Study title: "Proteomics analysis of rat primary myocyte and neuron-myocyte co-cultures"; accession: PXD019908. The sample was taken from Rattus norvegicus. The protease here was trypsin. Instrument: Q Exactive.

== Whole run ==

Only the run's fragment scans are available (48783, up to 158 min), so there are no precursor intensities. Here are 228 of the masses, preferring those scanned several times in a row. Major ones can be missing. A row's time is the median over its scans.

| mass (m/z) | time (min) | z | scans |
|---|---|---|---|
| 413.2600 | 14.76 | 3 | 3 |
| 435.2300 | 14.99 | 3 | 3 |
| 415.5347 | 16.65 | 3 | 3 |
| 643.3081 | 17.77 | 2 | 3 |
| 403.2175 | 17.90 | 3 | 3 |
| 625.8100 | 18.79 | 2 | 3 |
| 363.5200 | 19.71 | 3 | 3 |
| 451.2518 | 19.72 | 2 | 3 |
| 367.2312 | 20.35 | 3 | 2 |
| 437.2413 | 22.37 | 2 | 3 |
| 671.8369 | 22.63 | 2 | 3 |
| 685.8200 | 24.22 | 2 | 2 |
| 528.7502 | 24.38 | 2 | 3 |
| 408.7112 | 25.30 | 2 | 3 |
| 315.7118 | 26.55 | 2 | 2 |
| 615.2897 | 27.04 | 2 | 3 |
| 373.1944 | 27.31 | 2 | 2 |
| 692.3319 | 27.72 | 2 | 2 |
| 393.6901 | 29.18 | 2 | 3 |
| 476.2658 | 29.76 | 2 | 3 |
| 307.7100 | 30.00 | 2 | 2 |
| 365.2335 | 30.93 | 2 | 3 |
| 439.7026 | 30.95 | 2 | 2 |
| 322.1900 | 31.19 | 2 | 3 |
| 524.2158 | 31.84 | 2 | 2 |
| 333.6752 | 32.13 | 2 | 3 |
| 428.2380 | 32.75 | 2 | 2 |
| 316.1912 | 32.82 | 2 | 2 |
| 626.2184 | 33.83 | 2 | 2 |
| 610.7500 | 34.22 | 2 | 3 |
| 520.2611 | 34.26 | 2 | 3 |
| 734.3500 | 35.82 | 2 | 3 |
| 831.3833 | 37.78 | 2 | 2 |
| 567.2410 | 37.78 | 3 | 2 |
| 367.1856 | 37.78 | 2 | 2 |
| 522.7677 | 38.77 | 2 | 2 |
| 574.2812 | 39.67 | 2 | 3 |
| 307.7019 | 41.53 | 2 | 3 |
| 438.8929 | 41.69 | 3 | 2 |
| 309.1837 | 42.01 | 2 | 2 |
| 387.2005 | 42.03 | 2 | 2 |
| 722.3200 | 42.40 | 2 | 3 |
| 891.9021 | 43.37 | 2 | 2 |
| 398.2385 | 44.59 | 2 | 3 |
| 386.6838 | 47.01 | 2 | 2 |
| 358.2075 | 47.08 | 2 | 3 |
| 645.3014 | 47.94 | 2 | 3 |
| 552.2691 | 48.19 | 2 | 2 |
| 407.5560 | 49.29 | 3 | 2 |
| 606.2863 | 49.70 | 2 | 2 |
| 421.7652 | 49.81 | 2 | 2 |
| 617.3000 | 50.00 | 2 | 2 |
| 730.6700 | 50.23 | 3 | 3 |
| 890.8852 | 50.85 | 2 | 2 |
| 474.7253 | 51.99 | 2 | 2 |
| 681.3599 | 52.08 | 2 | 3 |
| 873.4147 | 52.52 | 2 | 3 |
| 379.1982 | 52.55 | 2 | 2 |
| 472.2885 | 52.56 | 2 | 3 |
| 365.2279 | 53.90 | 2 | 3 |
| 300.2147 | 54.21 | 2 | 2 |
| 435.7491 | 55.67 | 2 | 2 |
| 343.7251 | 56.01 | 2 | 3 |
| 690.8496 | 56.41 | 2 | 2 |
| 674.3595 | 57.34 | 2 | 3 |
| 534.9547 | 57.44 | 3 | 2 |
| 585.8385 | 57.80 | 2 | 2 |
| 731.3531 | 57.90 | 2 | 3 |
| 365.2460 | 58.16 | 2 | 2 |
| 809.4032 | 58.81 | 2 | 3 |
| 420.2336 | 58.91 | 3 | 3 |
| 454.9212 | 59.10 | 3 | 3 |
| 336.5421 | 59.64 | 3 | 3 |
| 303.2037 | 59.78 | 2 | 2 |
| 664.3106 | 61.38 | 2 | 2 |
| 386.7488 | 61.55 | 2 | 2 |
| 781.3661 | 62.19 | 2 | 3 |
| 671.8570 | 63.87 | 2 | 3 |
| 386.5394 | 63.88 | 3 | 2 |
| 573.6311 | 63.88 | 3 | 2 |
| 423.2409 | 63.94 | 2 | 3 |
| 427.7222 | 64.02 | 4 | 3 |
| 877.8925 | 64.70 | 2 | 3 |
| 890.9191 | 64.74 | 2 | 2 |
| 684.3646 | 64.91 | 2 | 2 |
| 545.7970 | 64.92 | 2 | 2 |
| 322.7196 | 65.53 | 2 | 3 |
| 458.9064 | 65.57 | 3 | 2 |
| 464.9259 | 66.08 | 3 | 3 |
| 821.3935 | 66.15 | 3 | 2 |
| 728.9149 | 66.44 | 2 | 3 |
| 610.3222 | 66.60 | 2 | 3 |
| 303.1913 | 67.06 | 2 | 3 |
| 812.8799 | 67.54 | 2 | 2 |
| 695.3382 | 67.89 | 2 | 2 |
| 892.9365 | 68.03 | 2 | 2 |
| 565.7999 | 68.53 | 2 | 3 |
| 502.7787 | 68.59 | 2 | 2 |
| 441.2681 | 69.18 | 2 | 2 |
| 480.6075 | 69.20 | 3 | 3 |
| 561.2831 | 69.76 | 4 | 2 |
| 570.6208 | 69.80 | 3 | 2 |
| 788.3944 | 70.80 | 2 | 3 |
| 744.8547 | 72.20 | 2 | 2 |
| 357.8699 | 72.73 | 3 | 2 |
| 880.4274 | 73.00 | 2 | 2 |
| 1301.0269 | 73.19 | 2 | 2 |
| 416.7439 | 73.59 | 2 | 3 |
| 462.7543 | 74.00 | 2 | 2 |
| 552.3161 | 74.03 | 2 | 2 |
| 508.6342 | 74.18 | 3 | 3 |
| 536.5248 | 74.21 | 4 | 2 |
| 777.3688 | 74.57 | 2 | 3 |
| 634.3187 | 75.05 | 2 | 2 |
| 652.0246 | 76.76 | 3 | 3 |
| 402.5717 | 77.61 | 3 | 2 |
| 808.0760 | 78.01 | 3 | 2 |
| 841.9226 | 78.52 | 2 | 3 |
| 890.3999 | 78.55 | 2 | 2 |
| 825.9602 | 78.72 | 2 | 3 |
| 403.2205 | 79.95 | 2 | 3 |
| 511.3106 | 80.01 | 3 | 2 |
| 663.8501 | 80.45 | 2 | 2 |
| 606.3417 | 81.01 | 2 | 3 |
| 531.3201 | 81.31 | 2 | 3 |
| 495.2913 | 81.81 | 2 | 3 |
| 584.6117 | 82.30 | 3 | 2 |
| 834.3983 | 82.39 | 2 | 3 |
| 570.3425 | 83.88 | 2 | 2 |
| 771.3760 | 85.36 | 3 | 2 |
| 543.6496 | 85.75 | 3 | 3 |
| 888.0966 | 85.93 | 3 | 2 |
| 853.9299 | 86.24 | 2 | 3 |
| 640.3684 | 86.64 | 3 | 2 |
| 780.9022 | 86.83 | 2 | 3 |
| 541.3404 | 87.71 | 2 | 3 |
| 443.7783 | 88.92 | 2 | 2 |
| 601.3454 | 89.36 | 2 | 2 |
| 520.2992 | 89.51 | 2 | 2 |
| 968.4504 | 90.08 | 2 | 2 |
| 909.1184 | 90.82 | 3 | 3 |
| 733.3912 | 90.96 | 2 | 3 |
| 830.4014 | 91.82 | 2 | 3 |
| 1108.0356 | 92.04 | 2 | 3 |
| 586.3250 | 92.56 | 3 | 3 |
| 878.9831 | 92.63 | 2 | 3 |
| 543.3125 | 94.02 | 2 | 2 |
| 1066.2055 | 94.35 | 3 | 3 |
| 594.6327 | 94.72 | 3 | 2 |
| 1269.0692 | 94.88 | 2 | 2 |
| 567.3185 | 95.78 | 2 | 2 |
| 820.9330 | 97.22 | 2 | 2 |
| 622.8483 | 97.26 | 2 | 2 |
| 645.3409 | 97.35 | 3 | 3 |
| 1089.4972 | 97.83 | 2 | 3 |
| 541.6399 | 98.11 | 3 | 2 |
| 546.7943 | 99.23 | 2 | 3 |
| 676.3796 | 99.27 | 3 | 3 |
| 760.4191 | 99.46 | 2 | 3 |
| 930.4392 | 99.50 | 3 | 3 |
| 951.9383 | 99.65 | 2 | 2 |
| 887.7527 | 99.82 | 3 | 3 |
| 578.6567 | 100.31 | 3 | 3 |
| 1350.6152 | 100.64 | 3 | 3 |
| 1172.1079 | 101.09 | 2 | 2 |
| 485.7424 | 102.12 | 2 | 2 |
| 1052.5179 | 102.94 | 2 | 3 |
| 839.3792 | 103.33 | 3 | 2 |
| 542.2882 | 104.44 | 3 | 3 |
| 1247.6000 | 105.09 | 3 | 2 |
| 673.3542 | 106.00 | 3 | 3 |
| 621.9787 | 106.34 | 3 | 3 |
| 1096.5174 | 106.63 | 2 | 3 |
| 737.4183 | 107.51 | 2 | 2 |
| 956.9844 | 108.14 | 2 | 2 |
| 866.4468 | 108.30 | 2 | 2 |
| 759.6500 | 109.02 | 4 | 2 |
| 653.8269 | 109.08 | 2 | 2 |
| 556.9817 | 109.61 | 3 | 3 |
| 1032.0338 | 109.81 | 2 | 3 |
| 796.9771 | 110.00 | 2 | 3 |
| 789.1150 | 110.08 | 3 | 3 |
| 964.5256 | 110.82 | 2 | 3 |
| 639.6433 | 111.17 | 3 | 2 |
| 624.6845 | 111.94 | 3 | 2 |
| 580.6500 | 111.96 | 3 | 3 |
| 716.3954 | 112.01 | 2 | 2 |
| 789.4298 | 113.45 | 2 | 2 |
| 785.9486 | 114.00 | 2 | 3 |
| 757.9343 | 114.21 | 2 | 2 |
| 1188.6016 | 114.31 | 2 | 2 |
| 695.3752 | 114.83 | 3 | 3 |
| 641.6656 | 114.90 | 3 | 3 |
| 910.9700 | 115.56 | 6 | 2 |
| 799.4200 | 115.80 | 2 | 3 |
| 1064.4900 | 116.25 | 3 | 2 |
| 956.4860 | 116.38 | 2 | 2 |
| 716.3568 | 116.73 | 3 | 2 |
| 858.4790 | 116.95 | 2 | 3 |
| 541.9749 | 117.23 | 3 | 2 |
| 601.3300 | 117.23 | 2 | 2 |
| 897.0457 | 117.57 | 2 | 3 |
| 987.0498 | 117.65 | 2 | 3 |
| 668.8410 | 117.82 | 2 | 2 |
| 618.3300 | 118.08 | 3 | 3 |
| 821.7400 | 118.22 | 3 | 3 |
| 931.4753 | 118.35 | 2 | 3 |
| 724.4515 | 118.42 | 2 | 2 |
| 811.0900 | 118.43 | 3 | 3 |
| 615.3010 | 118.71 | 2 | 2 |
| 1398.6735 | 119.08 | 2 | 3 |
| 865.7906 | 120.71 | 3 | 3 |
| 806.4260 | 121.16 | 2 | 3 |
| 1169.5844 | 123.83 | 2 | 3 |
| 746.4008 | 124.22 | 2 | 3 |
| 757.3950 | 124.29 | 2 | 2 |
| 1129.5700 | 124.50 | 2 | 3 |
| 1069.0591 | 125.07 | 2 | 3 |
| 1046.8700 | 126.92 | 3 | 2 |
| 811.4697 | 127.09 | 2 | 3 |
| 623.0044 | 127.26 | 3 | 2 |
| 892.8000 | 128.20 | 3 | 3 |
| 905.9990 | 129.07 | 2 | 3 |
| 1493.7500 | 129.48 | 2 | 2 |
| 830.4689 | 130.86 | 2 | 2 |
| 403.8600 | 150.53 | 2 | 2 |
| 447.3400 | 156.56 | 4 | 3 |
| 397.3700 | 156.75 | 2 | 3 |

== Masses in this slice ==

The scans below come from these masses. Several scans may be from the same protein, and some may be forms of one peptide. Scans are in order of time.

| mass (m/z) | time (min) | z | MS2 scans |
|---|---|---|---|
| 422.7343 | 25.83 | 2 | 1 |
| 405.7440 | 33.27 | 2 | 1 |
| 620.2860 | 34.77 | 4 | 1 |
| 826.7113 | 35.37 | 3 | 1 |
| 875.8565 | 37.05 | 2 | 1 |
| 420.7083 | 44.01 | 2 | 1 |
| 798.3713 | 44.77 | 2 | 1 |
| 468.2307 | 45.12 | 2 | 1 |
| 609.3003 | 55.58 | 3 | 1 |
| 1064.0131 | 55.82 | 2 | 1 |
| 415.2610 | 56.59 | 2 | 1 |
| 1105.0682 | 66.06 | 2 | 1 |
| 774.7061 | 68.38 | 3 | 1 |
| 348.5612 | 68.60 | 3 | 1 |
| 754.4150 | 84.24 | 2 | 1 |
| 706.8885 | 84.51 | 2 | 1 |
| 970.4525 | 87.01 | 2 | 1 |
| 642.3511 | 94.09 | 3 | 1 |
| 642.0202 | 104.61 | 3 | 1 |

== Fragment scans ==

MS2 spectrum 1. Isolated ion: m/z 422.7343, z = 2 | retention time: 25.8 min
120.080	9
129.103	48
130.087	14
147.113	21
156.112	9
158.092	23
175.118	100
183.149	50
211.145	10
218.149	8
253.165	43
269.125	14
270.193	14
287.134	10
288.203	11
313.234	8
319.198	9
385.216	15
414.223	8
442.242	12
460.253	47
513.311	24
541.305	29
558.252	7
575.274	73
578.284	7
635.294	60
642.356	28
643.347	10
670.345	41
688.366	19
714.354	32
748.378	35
Plausible peptides:
1) LRDGVER (confidence 0.99)
Source protein: Elastin microfibril interfacer 1 (Emilin1, A0A8I6AGS7)
Peak annotations: 158.092 is y1-NH3; 175.118 is y1; 253.165 is b2-NH3; 270.193 is b2; 287.134 is y2-NH3; 385.216 is b3; 414.223 is p-NH3^2; 442.242 is b4; 460.253 is y4; 513.311 is a5; 541.305 is b5; 558.252 is y5-NH3; 575.274 is y5; 642.356 is a6; 670.345 is b6; 714.354 is y6-NH3

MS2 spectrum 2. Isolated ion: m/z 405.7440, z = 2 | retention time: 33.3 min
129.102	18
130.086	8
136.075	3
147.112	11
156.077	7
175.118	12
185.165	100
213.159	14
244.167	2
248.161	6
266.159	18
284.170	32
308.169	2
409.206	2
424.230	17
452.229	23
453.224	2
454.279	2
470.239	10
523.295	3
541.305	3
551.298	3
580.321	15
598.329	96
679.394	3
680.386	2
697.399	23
Plausible peptides:
1) LVGSGLHK (confidence 0.99)
Source protein: Elastin microfibril interfacer 1 (Emilin1, A0A8I6AGS7)
Peak annotations: 129.102 is y1-H2O; 130.086 is y1-NH3; 147.112 is y1; 185.165 is a2; 213.159 is b2; 266.159 is y2-H2O; 284.170 is y2; 308.169 is GLH internal; 454.279 is y4; 523.295 is y5-H2O; 541.305 is y5; 580.321 is y6-H2O; 598.329 is y6; 697.399 is y7

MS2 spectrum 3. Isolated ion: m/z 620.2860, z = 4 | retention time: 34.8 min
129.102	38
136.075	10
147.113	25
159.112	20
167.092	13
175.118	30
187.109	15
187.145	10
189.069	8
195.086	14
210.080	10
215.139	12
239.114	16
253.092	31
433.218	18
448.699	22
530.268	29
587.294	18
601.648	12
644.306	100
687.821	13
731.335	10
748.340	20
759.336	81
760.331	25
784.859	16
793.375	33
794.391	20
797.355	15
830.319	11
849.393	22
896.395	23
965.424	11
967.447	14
Plausible peptides:
1) VSTHDQELGHLNNHHN[Deamidated]GGPGGSGR (confidence 0.99)
Source protein: Elastin microfibril interfacer 1 (Emilin1, A0A8I6AGS7)
Peak annotations: 159.112 is a2; 167.092 is GH-CO internal; 175.118 is y1; 187.109 is b2; 195.086 is GH internal; 239.114 is TH internal; 253.092 is HD internal; 433.218 is y5; 448.699 is y10^2; 530.268 is y6; 587.294 is y7; 644.306 is y8; 687.821 is y14^2; 759.336 is y9; 784.859 is y16^2; 797.355 is b7; 896.395 is y10; 967.447 is b9

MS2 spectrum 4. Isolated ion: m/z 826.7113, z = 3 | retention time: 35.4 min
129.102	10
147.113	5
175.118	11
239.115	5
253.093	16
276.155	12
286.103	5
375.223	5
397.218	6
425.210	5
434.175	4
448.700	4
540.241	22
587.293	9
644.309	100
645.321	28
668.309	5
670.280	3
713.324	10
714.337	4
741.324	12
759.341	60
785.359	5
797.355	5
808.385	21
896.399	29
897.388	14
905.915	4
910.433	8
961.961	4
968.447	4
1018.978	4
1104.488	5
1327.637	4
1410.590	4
The same neutral mass as scan 3, at another charge. The peaks in common include that scan's b7, y1, y7, y8, y9, y10 and y10^2.
Plausible peptides:
1) VSTHDQELGHLNNHHN[Deamidated]GGPGGSGR (confidence 0.90)
Source protein: Elastin microfibril interfacer 1 (Emilin1, A0A8I6AGS7)
Peak annotations: 175.118 is y1; 239.115 is TH internal; 253.093 is HD internal; 397.218 is a4; 425.210 is b4; 448.700 is y10^2; 540.241 is b5; 587.293 is y7; 644.309 is y8; 668.309 is b6; 714.337 is b13-H2O^2; 741.324 is y9-H2O; 759.341 is y9; 797.355 is b7; 896.399 is y10; 905.915 is y18^2; 910.433 is b8; 1104.488 is b10

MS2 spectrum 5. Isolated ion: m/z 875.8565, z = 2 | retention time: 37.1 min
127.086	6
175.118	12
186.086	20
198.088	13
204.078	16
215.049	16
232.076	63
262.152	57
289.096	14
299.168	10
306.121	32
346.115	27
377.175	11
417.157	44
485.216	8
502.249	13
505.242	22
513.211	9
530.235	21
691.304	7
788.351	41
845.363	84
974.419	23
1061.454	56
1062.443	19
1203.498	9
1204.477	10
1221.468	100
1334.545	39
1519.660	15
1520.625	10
Plausible peptides:
1) AC[Carbamidomethyl]GQIC[Carbamidomethyl]SEGPGEQDSR (confidence 0.99)
Source protein: Elastin microfibril interfacer 1 (Emilin1, A0A8I6AGS7)
Peak annotations: 175.118 is y1; 186.086 is GQ internal; 204.078 is a2; 232.076 is b2; 262.152 is y2; 289.096 is b3; 377.175 is y3; 417.157 is b4; 505.242 is y4; 513.211 is b5-NH3; 530.235 is b5; 691.304 is y6; 788.351 is y7; 845.363 is y8; 974.419 is y9; 1061.454 is y10; 1204.477 is y11-NH3; 1221.468 is y11; 1334.545 is y12; 1519.660 is y14

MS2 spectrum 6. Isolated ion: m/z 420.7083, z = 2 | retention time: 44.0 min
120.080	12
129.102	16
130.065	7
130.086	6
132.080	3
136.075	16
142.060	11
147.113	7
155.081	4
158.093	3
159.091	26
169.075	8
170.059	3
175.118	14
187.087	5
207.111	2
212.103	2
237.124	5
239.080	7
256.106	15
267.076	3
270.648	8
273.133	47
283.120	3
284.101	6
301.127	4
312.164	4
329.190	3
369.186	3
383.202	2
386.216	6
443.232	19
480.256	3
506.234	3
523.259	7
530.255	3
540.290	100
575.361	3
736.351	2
Plausible peptides:
1) NWPGGPGR (confidence 0.99)
Source protein: Elastin microfibril interfacer 1 (Emilin1, A0A8I6AGS7)
Peak annotations: 155.081 is PG internal; 158.093 is y1-NH3; 159.091 is Imm-W; 175.118 is y1; 212.103 is PGG internal; 270.648 is y6^2; 273.133 is a2; 283.120 is b2-H2O; 284.101 is b2-NH3; 301.127 is b2; 312.164 is y3-NH3; 329.190 is y3; 369.186 is y4-NH3; 386.216 is y4; 443.232 is y5; 523.259 is y6-NH3; 540.290 is y6

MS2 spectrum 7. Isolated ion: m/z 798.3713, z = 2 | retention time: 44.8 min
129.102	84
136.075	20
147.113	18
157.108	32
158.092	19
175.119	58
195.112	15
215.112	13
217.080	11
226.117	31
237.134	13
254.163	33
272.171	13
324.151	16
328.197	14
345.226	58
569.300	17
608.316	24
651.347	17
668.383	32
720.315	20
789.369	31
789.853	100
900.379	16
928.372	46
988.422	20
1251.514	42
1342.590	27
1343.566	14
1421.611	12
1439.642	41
Plausible peptides:
1) RPPQEC[Carbamidomethyl]C[Carbamidomethyl]PPELGR (confidence 0.99)
Source protein: Elastin microfibril interfacer 1 (Emilin1, A0A8I6AGS7)
Peak annotations: 157.108 is y1-H2O; 158.092 is y1-NH3; 175.119 is y1; 195.112 is PP internal; 215.112 is y2-NH3; 226.117 is PQ internal; 237.134 is b2-NH3; 254.163 is b2; 328.197 is y3-NH3; 345.226 is y3; 608.316 is b5; 651.347 is y6-NH3; 668.383 is y6; 720.315 is y12^2; 789.369 is p-H2O^2; 789.853 is p-NH3^2; 900.379 is a7; 928.372 is b7; 988.422 is y8; 1251.514 is b10; 1342.590 is y11; 1421.611 is b12; 1439.642 is y12

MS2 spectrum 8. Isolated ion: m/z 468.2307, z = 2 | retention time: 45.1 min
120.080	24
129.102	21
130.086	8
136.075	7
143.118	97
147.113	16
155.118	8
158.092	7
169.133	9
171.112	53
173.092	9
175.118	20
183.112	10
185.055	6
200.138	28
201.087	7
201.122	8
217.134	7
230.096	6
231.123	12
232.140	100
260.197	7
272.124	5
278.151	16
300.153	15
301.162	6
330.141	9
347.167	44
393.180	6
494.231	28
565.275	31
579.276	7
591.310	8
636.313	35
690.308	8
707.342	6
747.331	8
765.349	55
Plausible peptides:
1) AVEAAFN[Deamidated]GR (confidence 0.99)
Source protein: Elastin microfibril interfacer 1 (Emilin1, A0A8I6AGS7)
Peak annotations: 120.080 is Imm-F; 143.118 is a2; 158.092 is y1-NH3; 171.112 is b2; 173.092 is EA-CO internal; 175.118 is y1; 201.087 is EA internal; 232.140 is y2; 272.124 is EAA internal; 300.153 is b3; 330.141 is y3-NH3; 347.167 is y3; 494.231 is y4; 565.275 is y5; 636.313 is y6; 747.331 is y7-H2O; 765.349 is y7

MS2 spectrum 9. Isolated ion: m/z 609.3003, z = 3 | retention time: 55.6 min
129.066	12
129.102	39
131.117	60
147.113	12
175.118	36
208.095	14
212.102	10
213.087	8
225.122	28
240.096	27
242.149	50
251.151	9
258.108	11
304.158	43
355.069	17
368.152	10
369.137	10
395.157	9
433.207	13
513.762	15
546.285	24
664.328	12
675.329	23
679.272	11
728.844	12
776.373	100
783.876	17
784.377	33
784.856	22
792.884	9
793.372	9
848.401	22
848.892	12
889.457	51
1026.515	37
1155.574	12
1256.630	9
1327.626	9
Plausible peptides:
1) LQQEATEHITEIEER (confidence 0.99)
Source protein: Elastin microfibril interfacer 1 (Emilin1, A0A8I6AGS7)
Peak annotations: 175.118 is y1; 208.095 is y3-H2O^2; 225.122 is b2-NH3; 240.096 is QE-H2O internal; 242.149 is b2; 251.151 is HI internal; 258.108 is QE internal; 304.158 is y2; 368.152 is TEH internal; 433.207 is y3; 513.762 is y8^2; 546.285 is y4; 664.328 is y11^2; 675.329 is y5; 728.844 is y12^2; 776.373 is y6; 783.876 is y13-H2O^2; 792.884 is y13^2; 848.401 is y14-NH3^2; 889.457 is y7; 1026.515 is y8; 1155.574 is y9; 1327.626 is y11

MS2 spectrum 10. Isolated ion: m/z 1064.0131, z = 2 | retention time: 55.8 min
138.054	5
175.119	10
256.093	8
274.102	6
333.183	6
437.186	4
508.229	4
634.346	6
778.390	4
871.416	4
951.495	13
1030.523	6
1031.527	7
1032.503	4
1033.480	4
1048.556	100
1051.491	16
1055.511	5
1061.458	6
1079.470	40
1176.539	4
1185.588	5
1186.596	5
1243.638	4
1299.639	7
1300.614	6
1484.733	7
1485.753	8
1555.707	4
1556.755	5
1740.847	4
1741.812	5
Plausible peptides:
1) GSELGGAAGQGGHPPGYTSLASR (confidence 0.99)
Source protein: Elastin microfibril interfacer 1 (Emilin1, A0A8I6AGS7)
Peak annotations: 175.119 is y1; 256.093 is b3-H2O; 274.102 is b3; 333.183 is y3; 634.346 is y6; 778.390 is y16^2; 951.495 is y9; 1030.523 is y10-H2O; 1031.527 is y10-NH3; 1048.556 is y10; 1051.491 is a13; 1055.511 is p-NH3^2; 1061.458 is b13-H2O; 1079.470 is b13; 1176.539 is b14; 1185.588 is y11; 1186.596 is y11+i; 1299.639 is y13; 1484.733 is y15; 1740.847 is y19

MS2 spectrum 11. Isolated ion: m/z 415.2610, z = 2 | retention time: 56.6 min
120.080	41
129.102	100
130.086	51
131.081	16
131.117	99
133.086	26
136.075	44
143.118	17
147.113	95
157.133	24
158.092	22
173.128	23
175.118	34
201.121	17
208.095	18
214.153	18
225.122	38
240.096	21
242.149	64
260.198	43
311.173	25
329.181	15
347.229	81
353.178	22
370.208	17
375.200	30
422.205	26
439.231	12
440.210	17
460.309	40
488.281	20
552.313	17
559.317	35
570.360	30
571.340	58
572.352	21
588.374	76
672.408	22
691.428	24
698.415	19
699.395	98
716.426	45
Plausible peptides:
1) LQQLSLK (confidence 0.99)
Source protein: Elastin microfibril interfacer 1 (Emilin1, A0A8I6AGS7)
Peak annotations: 129.102 is y1-H2O; 130.086 is y1-NH3; 147.113 is y1; 173.128 is LS-CO internal; 201.121 is LS internal; 214.153 is a2; 225.122 is b2-NH3; 242.149 is b2; 260.198 is y2; 311.173 is QLS-H2O internal; 329.181 is QLS internal; 347.229 is y3; 353.178 is b3-NH3; 370.208 is b3; 460.309 is y4; 552.313 is b5-H2O; 570.360 is y5-H2O; 571.340 is y5-NH3; 588.374 is y5; 698.415 is y6-H2O; 699.395 is y6-NH3; 716.426 is y6

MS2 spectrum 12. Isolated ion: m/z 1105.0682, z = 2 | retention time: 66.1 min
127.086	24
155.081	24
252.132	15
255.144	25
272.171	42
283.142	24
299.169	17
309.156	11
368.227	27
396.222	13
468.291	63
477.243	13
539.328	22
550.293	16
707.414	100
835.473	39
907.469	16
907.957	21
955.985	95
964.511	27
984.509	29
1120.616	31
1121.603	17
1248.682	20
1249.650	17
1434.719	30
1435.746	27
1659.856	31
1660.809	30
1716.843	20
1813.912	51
Plausible peptides:
1) GAIGPPGPQGEQGVEGAPAAPVPR (confidence 0.99)
Source protein: Elastin microfibril interfacer 1 (Emilin1, A0A8I6AGS7)
Peak annotations: 127.086 is GP-CO internal; 155.081 is GP internal; 252.132 is GPP internal; 255.144 is y2-NH3; 272.171 is y2; 299.169 is b4; 309.156 is GPPG internal; 368.227 is a5; 396.222 is b5; 468.291 is y4; 477.243 is PPGPQ internal; 539.328 is y5; 550.293 is b7; 707.414 is y7; 835.473 is y9; 907.469 is y19^2; 955.985 is y20^2; 964.511 is y10; 984.509 is y21^2; 1120.616 is y12; 1248.682 is y13; 1434.719 is y15; 1659.856 is y17; 1716.843 is y18; 1813.912 is y19

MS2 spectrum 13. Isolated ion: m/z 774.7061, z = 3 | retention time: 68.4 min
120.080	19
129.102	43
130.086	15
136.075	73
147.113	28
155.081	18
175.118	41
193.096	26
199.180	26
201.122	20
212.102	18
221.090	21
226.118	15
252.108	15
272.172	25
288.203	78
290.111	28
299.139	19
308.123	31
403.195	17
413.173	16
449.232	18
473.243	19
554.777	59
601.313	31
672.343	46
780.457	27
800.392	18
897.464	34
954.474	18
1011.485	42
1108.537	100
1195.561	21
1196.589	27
Plausible peptides:
1) GYSLYTGGSGALSPGGPQAQNSPR (confidence 0.99)
Source protein: Elastin microfibril interfacer 1 (Emilin1, A0A8I6AGS7)
Peak annotations: 136.075 is Imm-Y; 155.081 is PG internal; 175.118 is y1; 193.096 is a2; 201.122 is SL internal; 212.102 is PGG internal; 221.090 is b2; 226.118 is PQ internal; 272.172 is y2; 290.111 is b3-H2O; 308.123 is b3; 403.195 is b4-H2O; 449.232 is y8^2; 473.243 is y4; 554.777 is y11^2; 601.313 is y5; 672.343 is y6; 800.392 is y7; 897.464 is y8; 954.474 is y9; 1011.485 is y10; 1108.537 is y11; 1195.561 is y12

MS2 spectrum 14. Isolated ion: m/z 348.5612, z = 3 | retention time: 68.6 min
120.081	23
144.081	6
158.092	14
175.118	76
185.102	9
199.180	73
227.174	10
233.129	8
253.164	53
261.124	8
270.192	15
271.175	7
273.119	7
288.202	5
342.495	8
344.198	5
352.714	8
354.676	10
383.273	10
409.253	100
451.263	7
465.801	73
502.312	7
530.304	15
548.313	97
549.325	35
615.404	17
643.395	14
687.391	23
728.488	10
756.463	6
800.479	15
Plausible peptides:
1) LIIRPYLR (confidence 0.99)
Source protein: DnaJ homolog subfamily C member 11 (Dnajc11, A6IUF7)
Peak annotations: 158.092 is y1-NH3; 175.118 is y1; 199.180 is a2; 227.174 is b2; 233.129 is PY-CO internal; 261.124 is PY internal; 270.192 is y2-H2O; 271.175 is y2-NH3; 288.202 is y2; 344.198 is y5-NH3^2; 352.714 is y5^2; 383.273 is IIR internal; 409.253 is y6^2; 451.263 is y3; 465.801 is y7^2; 530.304 is y4-H2O; 548.313 is y4; 687.391 is y5-NH3; 756.463 is b6; 800.479 is y6-NH3

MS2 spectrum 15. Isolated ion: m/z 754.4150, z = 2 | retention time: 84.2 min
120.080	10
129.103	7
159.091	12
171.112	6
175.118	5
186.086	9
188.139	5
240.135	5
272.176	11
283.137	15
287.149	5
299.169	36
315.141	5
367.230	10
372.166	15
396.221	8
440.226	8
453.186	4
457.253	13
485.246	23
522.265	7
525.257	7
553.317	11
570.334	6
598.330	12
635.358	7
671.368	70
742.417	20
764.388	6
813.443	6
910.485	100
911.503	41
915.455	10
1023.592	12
Plausible peptides:
1) LGQWLPAAPGQLEK (confidence 0.99)
Source protein: Elastin microfibril interfacer 1 (Emilin1, A0A8I6AGS7)
Peak annotations: 129.103 is y1-H2O; 159.091 is Imm-W; 171.112 is b2; 186.086 is GQ internal; 283.137 is PGQ internal; 287.149 is QW-CO internal; 299.169 is b3; 315.141 is QW internal; 372.166 is GQW internal; 396.221 is PGQL internal; 457.253 is a4; 485.246 is b4; 522.265 is PAAPGQ internal; 570.334 is a5; 598.330 is b5; 671.368 is y6; 742.417 is y7; 813.443 is y8; 910.485 is y9; 1023.592 is y10

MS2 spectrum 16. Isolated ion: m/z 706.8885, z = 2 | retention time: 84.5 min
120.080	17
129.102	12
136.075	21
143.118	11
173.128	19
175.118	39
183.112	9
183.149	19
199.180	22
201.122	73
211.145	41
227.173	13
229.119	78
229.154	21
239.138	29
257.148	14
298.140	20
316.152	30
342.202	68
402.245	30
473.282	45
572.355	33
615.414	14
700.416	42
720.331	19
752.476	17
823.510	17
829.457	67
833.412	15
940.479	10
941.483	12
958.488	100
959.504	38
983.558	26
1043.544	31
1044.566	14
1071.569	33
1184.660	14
Plausible peptides:
1) LDLLEEQVAGAVR (confidence 0.99)
Source protein: Elastin microfibril interfacer 1 (Emilin1, A0A8I6AGS7)
Peak annotations: 175.118 is y1; 199.180 is LL-CO internal; 201.122 is a2; 227.173 is LL internal; 229.119 is b2; 342.202 is b3; 402.245 is y4; 473.282 is y5; 572.355 is y6; 700.416 is y7; 829.457 is y8; 940.479 is y9-H2O; 941.483 is y9-NH3; 958.488 is y9; 1071.569 is y10; 1184.660 is y11

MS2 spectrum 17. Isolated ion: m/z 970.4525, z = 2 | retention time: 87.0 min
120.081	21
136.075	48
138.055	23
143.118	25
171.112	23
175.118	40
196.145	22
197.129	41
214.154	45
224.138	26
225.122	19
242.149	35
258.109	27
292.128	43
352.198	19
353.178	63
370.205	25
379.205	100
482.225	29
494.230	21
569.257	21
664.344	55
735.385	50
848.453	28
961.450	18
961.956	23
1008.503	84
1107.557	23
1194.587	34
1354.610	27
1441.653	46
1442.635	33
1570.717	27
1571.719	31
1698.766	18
Plausible peptides:
1) QLQESC[Carbamidomethyl]SVC[Carbamidomethyl]LAGLDGFR (confidence 0.99)
Source protein: Elastin microfibril interfacer 1 (Emilin1, A0A8I6AGS7)
Peak annotations: 120.081 is Imm-F; 143.118 is GL-CO internal; 171.112 is GL internal; 175.118 is y1; 214.154 is a2; 224.138 is b2-H2O; 225.122 is b2-NH3; 242.149 is b2; 258.109 is QE internal; 352.198 is b3-H2O; 353.178 is b3-NH3; 370.205 is b3; 379.205 is y3; 482.225 is b4-NH3; 494.230 is y4; 569.257 is b5-NH3; 664.344 is y6; 735.385 is y7; 848.453 is y8; 961.450 is p-H2O^2; 961.956 is p-NH3^2; 1008.503 is y9; 1107.557 is y10; 1194.587 is y11; 1354.610 is y12; 1441.653 is y13; 1570.717 is y14; 1571.719 is y14+i; 1698.766 is y15

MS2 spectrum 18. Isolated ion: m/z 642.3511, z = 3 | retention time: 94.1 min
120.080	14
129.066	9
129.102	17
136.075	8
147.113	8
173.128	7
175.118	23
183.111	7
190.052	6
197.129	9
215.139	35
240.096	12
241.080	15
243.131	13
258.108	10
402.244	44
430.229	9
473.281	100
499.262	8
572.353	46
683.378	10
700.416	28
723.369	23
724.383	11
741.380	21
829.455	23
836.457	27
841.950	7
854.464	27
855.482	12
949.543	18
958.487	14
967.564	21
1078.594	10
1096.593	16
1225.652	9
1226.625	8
Relative to scan 16, this peptide measures about 512.27 Da heavier. Shared peaks include that scan's y1, y4, y5, y6, y7, y8 and y9. Shifted by that mass: scan 16's b2 to 741.380 (b7 here), b3 to 854.464 (b8 here).
Plausible peptides:
1) ELGGRLDLLEEQVAGAVR (confidence 0.99)
Source protein: Elastin microfibril interfacer 1 (Emilin1, A0A8I6AGS7)
Peak annotations: 129.066 is AG internal; 175.118 is y1; 215.139 is a2; 240.096 is EQ-H2O internal; 243.131 is b2; 258.108 is EQ internal; 402.244 is y4; 473.281 is y5; 572.353 is y6; 683.378 is y7-NH3; 700.416 is y7; 723.369 is b7-H2O; 741.380 is b7; 829.455 is y8; 836.457 is b8-H2O; 841.950 is y16^2; 854.464 is b8; 949.543 is b9-H2O; 958.487 is y9; 967.564 is b9; 1078.594 is b10-H2O; 1096.593 is b10; 1225.652 is b11

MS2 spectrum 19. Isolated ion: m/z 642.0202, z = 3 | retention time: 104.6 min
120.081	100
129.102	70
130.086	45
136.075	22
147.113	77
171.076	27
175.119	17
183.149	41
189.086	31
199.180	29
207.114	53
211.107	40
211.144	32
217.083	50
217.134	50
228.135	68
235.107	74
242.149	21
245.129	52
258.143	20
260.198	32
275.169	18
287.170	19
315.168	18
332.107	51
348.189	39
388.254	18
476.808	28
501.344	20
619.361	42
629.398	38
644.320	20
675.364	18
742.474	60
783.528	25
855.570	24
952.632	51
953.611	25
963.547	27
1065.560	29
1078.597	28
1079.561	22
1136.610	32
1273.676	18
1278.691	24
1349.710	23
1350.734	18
Plausible peptides:
1) VQSFLASLDGEKLEFLK (confidence 0.99)
Source protein: Family with sequence similarity 114, member A1 (Fam114a1, A0A8I5ZXD6)
Peak annotations: 120.081 is Imm-F; 129.102 is y1-H2O; 130.086 is y1-NH3; 147.113 is y1; 211.107 is b2-NH3; 228.135 is b2; 260.198 is y2; 287.170 is a3; 315.168 is b3; 348.189 is SFL internal; 675.364 is y12^2; 963.547 is y8; 1078.597 is y9; 1278.691 is y11; 1349.710 is y12

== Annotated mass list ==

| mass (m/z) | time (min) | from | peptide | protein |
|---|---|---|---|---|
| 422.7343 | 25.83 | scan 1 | LRDGVER | Emilin1 |
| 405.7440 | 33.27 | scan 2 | LVGSGLHK | Emilin1 |
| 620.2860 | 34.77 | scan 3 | VSTHDQELGHLNNHHN[Deamidated]GGPGGSGR | Emilin1 |
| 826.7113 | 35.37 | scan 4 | VSTHDQELGHLNNHHN[Deamidated]GGPGGSGR | Emilin1 |
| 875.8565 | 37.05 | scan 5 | AC[Carbamidomethyl]GQIC[Carbamidomethyl]SEGPGEQDSR | Emilin1 |
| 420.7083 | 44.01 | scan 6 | NWPGGPGR | Emilin1 |
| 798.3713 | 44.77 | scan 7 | RPPQEC[Carbamidomethyl]C[Carbamidomethyl]PPELGR | Emilin1 |
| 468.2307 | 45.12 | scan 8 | AVEAAFN[Deamidated]GR | Emilin1 |
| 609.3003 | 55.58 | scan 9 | LQQEATEHITEIEER | Emilin1 |
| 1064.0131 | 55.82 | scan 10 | GSELGGAAGQGGHPPGYTSLASR | Emilin1 |
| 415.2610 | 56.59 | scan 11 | LQQLSLK | Emilin1 |
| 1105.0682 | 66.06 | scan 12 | GAIGPPGPQGEQGVEGAPAAPVPR | Emilin1 |
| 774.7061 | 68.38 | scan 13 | GYSLYTGGSGALSPGGPQAQNSPR | Emilin1 |
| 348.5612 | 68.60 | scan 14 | LIIRPYLR | Dnajc11 |
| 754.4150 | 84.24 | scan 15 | LGQWLPAAPGQLEK | Emilin1 |
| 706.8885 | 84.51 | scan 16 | LDLLEEQVAGAVR | Emilin1 |
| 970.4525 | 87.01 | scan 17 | QLQESC[Carbamidomethyl]SVC[Carbamidomethyl]LAGLDGFR | Emilin1 |
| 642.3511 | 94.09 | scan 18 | ELGGRLDLLEEQVAGAVR | Emilin1 |
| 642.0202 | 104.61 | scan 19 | VQSFLASLDGEKLEFLK | Fam114a1 |

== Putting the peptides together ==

- Scans 1, 2, 3, 4, 5, 6, 7, 8, 9, 10, 11, 12, 13, 15, 16, 17 and 18: 16 peptides of Elastin microfibril interfacer 1 (Emilin1, A0A8I6AGS7). These scans cover residues 28-51, 262-270, 300-323, 345-361, 396-408, 432-454, 475-496, 507-540, 561-568, 643-649, 740-754, 852-858 and 895-918 of its 1064 residues.